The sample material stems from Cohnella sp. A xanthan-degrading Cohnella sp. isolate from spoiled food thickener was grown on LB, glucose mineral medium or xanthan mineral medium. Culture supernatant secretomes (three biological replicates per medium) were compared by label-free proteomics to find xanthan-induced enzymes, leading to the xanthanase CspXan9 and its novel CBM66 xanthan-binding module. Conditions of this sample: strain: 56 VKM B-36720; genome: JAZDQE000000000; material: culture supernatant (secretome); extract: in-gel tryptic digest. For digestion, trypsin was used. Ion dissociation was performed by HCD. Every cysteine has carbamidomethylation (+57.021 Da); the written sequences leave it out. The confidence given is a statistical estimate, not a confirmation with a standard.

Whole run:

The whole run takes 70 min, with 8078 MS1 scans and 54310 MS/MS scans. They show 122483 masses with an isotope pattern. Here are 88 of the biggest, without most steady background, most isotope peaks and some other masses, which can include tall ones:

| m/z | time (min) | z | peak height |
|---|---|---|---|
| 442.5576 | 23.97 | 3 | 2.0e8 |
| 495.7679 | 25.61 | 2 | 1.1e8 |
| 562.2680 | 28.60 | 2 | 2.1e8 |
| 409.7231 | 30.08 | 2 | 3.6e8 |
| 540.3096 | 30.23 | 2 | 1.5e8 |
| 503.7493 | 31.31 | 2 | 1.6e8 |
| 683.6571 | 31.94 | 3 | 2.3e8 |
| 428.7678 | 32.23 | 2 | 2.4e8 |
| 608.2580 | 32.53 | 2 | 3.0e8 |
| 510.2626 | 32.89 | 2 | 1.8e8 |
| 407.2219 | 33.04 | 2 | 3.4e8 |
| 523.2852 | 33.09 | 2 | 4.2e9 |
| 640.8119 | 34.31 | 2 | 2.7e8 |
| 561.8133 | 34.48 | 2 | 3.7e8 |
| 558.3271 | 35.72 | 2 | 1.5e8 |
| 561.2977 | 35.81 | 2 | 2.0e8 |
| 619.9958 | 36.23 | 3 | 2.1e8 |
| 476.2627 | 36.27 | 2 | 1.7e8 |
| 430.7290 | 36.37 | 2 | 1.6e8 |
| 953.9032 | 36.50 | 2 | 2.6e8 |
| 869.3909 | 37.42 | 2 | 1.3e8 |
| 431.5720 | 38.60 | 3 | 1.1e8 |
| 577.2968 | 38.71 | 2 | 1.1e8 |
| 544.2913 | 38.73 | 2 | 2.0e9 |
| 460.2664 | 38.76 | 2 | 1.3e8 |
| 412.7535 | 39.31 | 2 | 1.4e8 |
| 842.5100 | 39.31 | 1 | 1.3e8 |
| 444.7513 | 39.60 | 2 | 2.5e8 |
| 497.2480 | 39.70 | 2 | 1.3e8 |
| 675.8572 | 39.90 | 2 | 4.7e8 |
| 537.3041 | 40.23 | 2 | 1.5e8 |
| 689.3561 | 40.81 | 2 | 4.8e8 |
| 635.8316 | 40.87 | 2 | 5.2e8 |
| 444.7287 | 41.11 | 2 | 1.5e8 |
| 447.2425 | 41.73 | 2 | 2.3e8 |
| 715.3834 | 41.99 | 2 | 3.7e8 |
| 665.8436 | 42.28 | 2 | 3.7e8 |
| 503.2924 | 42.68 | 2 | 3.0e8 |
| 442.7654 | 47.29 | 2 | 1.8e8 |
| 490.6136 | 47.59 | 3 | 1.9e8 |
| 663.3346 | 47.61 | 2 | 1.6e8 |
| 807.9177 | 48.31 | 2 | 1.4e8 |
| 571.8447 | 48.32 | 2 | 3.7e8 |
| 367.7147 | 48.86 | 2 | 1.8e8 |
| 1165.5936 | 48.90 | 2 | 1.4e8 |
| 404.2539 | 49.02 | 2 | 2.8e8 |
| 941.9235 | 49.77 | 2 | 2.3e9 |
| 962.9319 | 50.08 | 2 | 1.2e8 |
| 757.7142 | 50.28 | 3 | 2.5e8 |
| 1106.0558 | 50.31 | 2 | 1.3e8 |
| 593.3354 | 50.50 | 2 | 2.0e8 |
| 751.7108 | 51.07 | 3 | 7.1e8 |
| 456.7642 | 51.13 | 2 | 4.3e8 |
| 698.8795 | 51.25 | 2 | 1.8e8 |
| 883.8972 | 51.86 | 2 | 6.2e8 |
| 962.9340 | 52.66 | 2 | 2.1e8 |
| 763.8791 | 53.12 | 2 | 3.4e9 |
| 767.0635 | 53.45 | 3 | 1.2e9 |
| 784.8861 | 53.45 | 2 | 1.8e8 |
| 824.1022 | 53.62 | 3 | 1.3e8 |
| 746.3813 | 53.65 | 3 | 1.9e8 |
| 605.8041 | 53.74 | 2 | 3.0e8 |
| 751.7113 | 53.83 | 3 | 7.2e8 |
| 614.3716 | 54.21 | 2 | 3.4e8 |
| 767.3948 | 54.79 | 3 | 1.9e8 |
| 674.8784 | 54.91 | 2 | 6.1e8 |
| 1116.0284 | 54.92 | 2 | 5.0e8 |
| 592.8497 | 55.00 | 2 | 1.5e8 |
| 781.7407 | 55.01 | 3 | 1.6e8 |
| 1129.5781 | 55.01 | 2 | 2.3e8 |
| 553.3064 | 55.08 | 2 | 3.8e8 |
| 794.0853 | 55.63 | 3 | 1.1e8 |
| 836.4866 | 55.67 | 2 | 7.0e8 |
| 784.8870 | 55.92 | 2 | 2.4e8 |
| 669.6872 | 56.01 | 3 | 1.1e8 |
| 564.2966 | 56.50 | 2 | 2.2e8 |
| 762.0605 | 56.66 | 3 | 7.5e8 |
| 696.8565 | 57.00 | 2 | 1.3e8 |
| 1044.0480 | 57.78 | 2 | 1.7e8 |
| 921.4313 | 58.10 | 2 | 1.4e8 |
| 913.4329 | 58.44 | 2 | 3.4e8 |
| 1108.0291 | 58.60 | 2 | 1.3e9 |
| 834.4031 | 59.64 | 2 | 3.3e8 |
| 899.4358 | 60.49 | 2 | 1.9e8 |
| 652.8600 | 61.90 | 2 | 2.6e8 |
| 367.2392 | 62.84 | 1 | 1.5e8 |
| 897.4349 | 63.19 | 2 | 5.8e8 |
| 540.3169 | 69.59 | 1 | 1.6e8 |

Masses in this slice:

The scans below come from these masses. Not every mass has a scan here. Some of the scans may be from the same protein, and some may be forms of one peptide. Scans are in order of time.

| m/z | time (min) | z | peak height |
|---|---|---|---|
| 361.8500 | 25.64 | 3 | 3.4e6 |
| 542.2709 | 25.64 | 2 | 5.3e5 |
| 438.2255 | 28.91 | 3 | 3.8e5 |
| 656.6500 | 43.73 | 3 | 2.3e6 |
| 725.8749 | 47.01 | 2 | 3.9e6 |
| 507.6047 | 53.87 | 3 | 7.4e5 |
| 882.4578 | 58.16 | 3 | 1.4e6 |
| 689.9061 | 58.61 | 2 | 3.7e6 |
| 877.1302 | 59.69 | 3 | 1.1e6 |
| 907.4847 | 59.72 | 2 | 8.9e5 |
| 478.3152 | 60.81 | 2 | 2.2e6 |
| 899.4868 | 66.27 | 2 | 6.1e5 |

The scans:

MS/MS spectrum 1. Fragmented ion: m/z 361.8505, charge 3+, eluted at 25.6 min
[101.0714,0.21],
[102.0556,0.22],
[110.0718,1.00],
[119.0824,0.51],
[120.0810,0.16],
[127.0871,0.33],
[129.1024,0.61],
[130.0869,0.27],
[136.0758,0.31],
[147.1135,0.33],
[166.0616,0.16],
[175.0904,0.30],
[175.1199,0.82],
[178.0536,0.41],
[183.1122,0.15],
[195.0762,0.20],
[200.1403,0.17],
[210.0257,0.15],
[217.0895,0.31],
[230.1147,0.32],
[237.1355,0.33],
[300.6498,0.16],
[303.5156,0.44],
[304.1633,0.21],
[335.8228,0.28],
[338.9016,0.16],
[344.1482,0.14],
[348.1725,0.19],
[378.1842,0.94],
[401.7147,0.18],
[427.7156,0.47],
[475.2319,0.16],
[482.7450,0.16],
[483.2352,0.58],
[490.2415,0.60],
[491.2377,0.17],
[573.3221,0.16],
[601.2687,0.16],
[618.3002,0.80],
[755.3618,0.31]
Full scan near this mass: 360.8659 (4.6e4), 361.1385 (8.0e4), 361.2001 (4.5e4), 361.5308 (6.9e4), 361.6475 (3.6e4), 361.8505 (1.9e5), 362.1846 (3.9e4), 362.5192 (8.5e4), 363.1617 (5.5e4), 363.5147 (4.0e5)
Interpretation: TQVHQWER (almost certain)
Protein: Glutamine synthetase (glnA, A0ABT6TFL8, Cohnella hashimotonis)
Assignments: {"Imm-Q": 101.0714, "Imm-E": 102.0556, "Imm-H": 110.0718, "y1": 175.1199, "b2": 230.1147, "internal VH": 237.1355, "y4-H2O^2+": 300.6498, "y2": 304.1633, "y5^2+": 378.1842, "y6^2+": 427.7156, "y7-H2O^2+": 482.7450, "y7-NH3^2+": 483.2352, "y3": 490.2415, "y4": 618.3002, "y5": 755.3618}

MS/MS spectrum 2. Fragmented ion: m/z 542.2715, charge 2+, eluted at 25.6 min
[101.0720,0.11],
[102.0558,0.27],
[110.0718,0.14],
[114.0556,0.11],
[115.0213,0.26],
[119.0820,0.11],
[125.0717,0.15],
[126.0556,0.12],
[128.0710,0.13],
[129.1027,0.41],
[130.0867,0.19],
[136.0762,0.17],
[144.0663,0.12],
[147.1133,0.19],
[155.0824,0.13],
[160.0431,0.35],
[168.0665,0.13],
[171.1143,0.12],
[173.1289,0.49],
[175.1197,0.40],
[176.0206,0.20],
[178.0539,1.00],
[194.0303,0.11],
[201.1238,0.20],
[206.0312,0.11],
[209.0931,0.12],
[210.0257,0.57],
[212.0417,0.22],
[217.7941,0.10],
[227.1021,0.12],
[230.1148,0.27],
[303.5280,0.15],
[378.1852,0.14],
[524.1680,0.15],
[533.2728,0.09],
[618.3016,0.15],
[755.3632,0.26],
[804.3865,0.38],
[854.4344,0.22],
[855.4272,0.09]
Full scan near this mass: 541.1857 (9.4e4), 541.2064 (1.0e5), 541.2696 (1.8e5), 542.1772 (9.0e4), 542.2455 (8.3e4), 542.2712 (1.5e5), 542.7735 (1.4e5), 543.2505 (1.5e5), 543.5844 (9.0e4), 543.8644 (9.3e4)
The same neutral mass as scan 1, at another charge and at about the same time. Recurring here: scan 1's b2, y1, y4, y5 and y5^2+.
Interpretation: TQVHQWER (highly likely)
Protein: Glutamine synthetase (glnA, A0ABT6TFL8, Cohnella hashimotonis)
Assignments: {"Imm-Q": 101.0720, "Imm-E": 102.0558, "Imm-H": 110.0718, "y1": 175.1197, "b2": 230.1148, "y5^2+": 378.1852, "p-H2O^2+": 533.2728, "y4": 618.3016, "y5": 755.3632, "y6": 854.4344}

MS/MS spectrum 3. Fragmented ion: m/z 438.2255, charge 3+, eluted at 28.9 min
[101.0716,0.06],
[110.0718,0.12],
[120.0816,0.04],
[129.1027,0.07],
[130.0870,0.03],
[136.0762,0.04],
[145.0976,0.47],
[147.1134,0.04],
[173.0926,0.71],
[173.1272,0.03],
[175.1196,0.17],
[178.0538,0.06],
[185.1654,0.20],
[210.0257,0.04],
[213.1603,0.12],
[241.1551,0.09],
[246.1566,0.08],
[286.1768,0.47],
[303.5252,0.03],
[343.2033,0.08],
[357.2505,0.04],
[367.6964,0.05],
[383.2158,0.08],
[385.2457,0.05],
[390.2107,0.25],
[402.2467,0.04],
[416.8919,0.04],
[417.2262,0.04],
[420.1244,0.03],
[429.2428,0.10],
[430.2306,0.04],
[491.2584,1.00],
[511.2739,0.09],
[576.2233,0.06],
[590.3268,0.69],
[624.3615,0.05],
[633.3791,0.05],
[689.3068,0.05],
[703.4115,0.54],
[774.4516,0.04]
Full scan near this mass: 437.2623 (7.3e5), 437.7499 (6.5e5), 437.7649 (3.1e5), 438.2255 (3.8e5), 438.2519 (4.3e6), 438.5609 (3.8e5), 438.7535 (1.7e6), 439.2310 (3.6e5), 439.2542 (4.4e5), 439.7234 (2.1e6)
Interpretation: HYM(ox)AGILQHAR (highly likely)
Protein: Glutamine synthetase (glnA, A0ABT6TFL8, Cohnella hashimotonis)
Assignments: {"Imm-Q": 101.0716, "Imm-H": 110.0718, "Imm-Y": 136.0762, "y1": 175.1196, "y2": 246.1566, "y3": 383.2158, "p-CH4SO^3+": 416.8919, "p-CH4SO^3+ M+1": 417.2262, "y4": 511.2739, "b5": 576.2233, "y5": 624.3615, "b6": 689.3068}
Further peaks fit a co-eluting peptide: TALVTGASR, 2+, precursor 438.25. Ions: b2 173.0926, b3 286.1768, b4 385.2457, y4 390.2107, y5 491.2584, y6 590.3268, y7 703.4115, y8 774.4516

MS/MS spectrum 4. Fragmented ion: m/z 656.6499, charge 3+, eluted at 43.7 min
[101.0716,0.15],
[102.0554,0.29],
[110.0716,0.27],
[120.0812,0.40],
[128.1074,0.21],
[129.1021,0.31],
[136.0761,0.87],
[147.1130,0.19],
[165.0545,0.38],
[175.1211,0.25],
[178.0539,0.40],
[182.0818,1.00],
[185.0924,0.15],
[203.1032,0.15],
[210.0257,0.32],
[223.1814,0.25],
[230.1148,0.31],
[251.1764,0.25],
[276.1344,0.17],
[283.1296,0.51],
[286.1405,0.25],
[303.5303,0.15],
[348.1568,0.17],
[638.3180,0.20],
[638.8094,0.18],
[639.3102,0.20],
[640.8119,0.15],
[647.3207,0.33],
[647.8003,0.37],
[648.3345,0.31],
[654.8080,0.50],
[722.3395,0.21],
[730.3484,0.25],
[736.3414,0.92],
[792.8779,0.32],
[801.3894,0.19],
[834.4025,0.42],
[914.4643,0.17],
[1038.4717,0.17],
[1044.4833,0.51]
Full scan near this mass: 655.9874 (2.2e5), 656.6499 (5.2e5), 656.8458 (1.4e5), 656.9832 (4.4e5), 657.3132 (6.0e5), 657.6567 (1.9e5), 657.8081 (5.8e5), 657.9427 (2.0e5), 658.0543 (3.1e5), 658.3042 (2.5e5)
Interpretation: TQVHQWERDQYLTTY (highly likely)
Protein: Glutamine synthetase (glnA, A0ABT6TFL8, Cohnella hashimotonis)
Assignments: {"Imm-Q": 101.0716, "Imm-E": 102.0554, "Imm-H": 110.0716, "Imm-Y": 136.0761, "y1": 182.0818, "b2": 230.1148, "y2": 283.1296, "b10^2+": 654.8080, "b11^2+": 736.3414, "b12^2+": 792.8779, "b13-H2O^2+": 834.4025}

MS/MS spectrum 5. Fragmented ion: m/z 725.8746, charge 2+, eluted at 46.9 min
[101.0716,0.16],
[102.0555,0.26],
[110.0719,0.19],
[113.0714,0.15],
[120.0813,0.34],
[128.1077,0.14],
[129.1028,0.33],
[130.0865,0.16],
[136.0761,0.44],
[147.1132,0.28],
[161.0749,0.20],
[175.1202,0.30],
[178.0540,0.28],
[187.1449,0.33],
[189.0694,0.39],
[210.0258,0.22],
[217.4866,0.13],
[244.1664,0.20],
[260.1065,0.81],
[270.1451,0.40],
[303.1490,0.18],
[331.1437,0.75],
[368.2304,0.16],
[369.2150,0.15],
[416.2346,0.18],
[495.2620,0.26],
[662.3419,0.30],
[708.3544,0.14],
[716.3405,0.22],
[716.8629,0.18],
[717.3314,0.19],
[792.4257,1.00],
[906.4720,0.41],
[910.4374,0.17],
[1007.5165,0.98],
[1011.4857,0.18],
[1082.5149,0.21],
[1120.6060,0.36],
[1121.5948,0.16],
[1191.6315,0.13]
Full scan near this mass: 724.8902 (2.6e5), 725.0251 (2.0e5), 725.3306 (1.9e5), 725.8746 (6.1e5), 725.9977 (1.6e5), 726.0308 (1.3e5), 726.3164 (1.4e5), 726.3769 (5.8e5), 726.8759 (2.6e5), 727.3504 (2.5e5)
Interpretation: GMAAITNPTVNSFK (almost certain)
Protein: Glutamine synthetase (glnA, A0ABT6TFL8, Cohnella hashimotonis)
Assignments: {"Imm-F": 120.0813, "y1-H2O": 129.1028, "y1-NH3": 130.0865, "y1": 147.1132, "a2": 161.0749, "b2": 189.0694, "b3": 260.1065, "a4": 303.1490, "b4": 331.1437, "y4": 495.2620, "p-H2O^2+": 716.8629, "y7": 792.4257, "y8": 906.4720, "y9": 1007.5165, "y10": 1120.6060, "y11": 1191.6315}

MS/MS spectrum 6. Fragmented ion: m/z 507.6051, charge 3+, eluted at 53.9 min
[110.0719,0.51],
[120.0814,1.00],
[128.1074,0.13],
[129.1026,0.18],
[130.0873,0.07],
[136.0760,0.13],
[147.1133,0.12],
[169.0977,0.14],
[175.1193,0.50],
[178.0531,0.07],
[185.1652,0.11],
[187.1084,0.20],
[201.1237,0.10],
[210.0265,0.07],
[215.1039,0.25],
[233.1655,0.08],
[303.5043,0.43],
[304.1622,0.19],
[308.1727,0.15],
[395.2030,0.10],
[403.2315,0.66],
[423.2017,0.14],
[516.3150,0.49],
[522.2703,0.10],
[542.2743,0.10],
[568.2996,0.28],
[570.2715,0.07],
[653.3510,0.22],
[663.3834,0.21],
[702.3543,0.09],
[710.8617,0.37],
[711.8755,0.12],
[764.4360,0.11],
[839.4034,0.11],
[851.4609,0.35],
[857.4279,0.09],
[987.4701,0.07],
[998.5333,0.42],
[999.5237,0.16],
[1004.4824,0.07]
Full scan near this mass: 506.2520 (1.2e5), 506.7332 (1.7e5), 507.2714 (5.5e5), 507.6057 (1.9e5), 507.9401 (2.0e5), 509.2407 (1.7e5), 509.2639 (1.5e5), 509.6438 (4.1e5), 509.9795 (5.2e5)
Interpretation: VDGLHFSTFIVER picked at isotope +1 (almost certain)
Protein: Acyl-CoA dehydrogenase family protein (KB449_17065, A0ABT6TK69, Cohnella hashimotonis)
Assignments: {"Imm-H": 110.0719, "Imm-F": 120.0814, "y1": 175.1193, "a2": 187.1084, "b2": 215.1039, "y2": 304.1622, "internal GLH": 308.1727, "y3": 403.2315, "internal DGLH": 423.2017, "y4": 516.3150, "b5": 522.2703, "y9^2+": 568.2996, "y11^2+": 653.3510, "y5": 663.3834, "y12-NH3^2+": 702.3543, "y12^2+": 710.8617, "y6": 764.4360, "b8-H2O": 839.4034, "y7": 851.4609, "b8": 857.4279, "y8": 998.5333, "b9": 1004.4824}

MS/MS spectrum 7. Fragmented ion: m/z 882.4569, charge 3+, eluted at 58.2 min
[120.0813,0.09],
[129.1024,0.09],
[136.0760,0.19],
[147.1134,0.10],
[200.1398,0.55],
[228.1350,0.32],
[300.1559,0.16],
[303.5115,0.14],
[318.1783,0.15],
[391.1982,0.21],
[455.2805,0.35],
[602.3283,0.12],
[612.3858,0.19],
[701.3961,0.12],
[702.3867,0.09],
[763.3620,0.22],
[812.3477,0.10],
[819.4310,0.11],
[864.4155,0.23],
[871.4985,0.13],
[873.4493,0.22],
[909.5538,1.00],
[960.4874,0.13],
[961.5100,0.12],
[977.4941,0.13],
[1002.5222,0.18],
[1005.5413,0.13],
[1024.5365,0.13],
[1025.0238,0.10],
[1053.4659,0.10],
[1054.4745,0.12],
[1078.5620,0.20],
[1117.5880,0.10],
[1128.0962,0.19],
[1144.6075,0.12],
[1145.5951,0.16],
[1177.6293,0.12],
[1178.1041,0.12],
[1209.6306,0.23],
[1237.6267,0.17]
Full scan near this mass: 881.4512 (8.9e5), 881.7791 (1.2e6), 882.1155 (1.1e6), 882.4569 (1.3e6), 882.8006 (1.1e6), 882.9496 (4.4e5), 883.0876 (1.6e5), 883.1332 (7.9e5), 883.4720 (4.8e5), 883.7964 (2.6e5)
Interpretation: none found

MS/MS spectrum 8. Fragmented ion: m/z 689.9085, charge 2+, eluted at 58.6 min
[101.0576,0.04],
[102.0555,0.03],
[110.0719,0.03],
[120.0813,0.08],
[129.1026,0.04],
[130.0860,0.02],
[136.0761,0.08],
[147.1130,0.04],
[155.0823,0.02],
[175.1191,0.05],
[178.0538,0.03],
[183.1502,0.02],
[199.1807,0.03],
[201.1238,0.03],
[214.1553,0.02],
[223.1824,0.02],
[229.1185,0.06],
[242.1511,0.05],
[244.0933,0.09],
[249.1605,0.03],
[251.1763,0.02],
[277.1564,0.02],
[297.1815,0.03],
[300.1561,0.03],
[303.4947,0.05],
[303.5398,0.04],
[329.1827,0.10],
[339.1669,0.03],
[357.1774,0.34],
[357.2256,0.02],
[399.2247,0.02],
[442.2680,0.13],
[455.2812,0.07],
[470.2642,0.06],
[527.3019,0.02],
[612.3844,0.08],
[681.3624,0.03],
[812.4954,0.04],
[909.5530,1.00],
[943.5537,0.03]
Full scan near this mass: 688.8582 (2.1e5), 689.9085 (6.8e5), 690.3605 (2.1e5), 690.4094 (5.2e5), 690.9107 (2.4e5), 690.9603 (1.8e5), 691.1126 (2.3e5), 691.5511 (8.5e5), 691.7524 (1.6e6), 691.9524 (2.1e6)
Interpretation: IDAGIPSLPLNLR (almost certain)
Protein: Glutamine synthetase (glnA, A0ABT6TFL8, Cohnella hashimotonis)
Assignments: {"y1": 175.1191, "a2": 201.1238, "b2": 229.1185, "internal AGI": 242.1511, "internal DAG": 244.0933, "b3": 300.1561, "a4": 329.1827, "b4-H2O": 339.1669, "b4": 357.1774, "a5": 442.2680, "y8^2+": 455.2812, "b5": 470.2642, "y5": 612.3844, "y7": 812.4954, "y8": 909.5530}

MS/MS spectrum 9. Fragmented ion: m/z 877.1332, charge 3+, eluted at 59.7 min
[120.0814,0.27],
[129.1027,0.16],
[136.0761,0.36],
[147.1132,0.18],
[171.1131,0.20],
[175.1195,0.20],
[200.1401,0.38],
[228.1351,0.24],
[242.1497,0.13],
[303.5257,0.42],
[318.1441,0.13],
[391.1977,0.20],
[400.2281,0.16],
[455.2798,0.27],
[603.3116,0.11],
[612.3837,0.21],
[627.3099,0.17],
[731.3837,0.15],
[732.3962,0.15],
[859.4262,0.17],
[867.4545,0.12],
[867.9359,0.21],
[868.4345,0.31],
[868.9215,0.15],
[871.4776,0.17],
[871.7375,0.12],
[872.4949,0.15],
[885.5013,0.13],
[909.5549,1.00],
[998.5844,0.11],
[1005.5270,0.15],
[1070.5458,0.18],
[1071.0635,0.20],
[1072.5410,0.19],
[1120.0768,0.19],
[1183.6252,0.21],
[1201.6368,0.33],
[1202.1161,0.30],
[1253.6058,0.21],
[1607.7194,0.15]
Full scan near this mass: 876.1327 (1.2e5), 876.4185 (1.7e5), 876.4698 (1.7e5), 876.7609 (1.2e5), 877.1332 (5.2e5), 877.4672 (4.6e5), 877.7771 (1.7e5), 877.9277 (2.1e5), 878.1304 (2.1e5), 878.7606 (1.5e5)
Interpretation: NIYVMSDEERID(me)AGIPSLPLNLR (less likely); NIYVMSD(me)EERIDAGIPSLPLNLR (less likely); NIYVMSDE(me)ERIDAGIPSLPLNLR (less likely); NIYVMSDEE(me)RIDAGIPSLPLNLR (less likely)
Protein: Glutamine synthetase (glnA, A0ABT6TFL8, Cohnella hashimotonis), if the peptide is right
Assignments (best match): {"Imm-Y": 136.0761, "internal GI": 171.1131, "y1": 175.1195, "a2": 200.1401, "b2": 228.1351, "internal AGI": 242.1497, "b3": 391.1977, "y8^2+": 455.2798, "y5": 612.3837, "y8": 909.5549, "y19^2+": 1070.5458, "y20^2+": 1120.0768, "y21^2+": 1201.6368, "b14": 1607.7194}

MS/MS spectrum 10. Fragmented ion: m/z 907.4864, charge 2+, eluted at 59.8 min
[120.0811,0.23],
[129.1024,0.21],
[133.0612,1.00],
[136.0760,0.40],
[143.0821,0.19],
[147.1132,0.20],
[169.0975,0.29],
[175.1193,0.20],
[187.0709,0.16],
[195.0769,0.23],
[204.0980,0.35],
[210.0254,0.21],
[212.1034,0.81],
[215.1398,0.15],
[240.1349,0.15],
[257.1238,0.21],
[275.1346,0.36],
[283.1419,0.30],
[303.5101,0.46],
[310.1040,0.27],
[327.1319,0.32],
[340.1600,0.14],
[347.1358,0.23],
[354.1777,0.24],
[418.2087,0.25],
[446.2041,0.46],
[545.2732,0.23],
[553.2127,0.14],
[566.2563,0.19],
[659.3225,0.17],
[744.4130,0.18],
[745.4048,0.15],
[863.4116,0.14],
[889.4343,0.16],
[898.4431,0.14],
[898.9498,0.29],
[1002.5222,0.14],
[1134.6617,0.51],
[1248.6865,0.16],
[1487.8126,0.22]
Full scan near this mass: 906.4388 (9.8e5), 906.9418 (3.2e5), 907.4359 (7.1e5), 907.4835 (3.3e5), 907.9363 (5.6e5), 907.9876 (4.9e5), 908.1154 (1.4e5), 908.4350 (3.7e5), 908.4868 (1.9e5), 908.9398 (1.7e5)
Interpretation: NPDPAANPYLALAVM(ox)LK (highly likely)
Protein: Glutamine synthetase (glnA, A0ABT6TFL8, Cohnella hashimotonis)
Assignments: {"y1-H2O": 129.1024, "Imm-Y": 136.0760, "y1": 147.1132, "b2-NH3": 195.0769, "b2": 212.1034, "internal PAA": 240.1349, "internal AAN": 257.1238, "internal ANP": 283.1419, "b3-NH3": 310.1040, "b3": 327.1319, "internal PAAN": 354.1777, "internal ANPY": 446.2041, "b6": 566.2563, "y14^2+": 744.4130, "p-NH3^2+": 898.9498, "y10": 1134.6617, "y11": 1248.6865, "y14": 1487.8126}

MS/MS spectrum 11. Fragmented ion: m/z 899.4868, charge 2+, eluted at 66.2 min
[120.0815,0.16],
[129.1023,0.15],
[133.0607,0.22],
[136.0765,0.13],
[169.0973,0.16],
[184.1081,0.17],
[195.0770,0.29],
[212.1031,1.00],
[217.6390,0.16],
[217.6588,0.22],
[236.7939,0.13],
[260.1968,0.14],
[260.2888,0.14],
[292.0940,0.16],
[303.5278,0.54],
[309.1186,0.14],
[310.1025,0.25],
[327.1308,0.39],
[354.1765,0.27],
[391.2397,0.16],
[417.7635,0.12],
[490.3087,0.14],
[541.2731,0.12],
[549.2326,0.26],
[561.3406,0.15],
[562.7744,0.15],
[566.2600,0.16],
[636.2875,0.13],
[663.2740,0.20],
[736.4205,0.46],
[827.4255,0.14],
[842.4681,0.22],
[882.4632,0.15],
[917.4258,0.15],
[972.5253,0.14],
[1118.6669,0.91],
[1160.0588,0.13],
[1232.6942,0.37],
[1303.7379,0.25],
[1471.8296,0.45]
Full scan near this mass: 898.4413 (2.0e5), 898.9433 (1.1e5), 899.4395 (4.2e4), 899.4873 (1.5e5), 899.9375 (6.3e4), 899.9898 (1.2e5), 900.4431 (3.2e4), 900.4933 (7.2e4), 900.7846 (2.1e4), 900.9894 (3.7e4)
Compared with scan 10, this peptide measures about 16.00 Da lighter. Recurring here: that scan's b2, b3 and b6. Moved by the same mass, divided by the ion's charge: that scan's y10 to 1118.6669, y11 to 1232.6942, y14 to 1471.8296, y14^2+ to 736.4205.
Interpretation: NPDPAANPYLALAVMLK (almost certain)
Protein: Glutamine synthetase (glnA, A0ABT6TFL8, Cohnella hashimotonis)
Assignments: {"y1-H2O": 129.1023, "Imm-Y": 136.0765, "internal PA": 169.0973, "a2": 184.1081, "b2-NH3": 195.0770, "b2": 212.1031, "y2": 260.1968, "b3-H2O": 309.1186, "b3-NH3": 310.1025, "b3": 327.1308, "internal PAAN": 354.1765, "y3": 391.2397, "y4": 490.3087, "b6-NH3": 549.2326, "y5": 561.3406, "b6": 566.2600, "b7-NH3": 663.2740, "y14^2+": 736.4205, "y16^2+": 842.4681, "y10": 1118.6669, "y11": 1232.6942, "y12": 1303.7379, "y14": 1471.8296}

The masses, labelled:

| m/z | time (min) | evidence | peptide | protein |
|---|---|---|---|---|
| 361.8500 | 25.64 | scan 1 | TQVHQWER | glnA |
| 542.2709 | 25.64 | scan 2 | TQVHQWER | glnA |
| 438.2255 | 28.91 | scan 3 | HYM(ox)AGILQHAR | glnA |
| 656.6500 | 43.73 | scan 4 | TQVHQWERDQYLTTY | glnA |
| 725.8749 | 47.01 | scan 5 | GMAAITNPTVNSFK | glnA |
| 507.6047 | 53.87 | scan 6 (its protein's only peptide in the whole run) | VDGLHFSTFIVER picked at isotope +1 | Acyl-CoA dehydrogenase family protein (A0ABT6TK69) (rests on one peptide) |
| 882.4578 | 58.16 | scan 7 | unassigned | - |
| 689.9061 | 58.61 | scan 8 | IDAGIPSLPLNLR | glnA |
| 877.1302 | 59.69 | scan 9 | NIYVMSDEERID(me)AGIPSLPLNLR (only a guess) | glnA, if the peptide is right |
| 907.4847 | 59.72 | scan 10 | NPDPAANPYLALAVM(ox)LK | glnA |
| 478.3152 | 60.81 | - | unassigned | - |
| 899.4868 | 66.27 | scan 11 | NPDPAANPYLALAVMLK | glnA |

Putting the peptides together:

- Scans 1, 2, 3, 4, 5, 8, 10 and 11: 6 peptides of Glutamine synthetase (glnA, A0ABT6TFL8, Cohnella hashimotonis). These scans cover residues 271-295, 334-350, 379-391 and 428-442 of its 442 residues. Scan 9 may belong here too.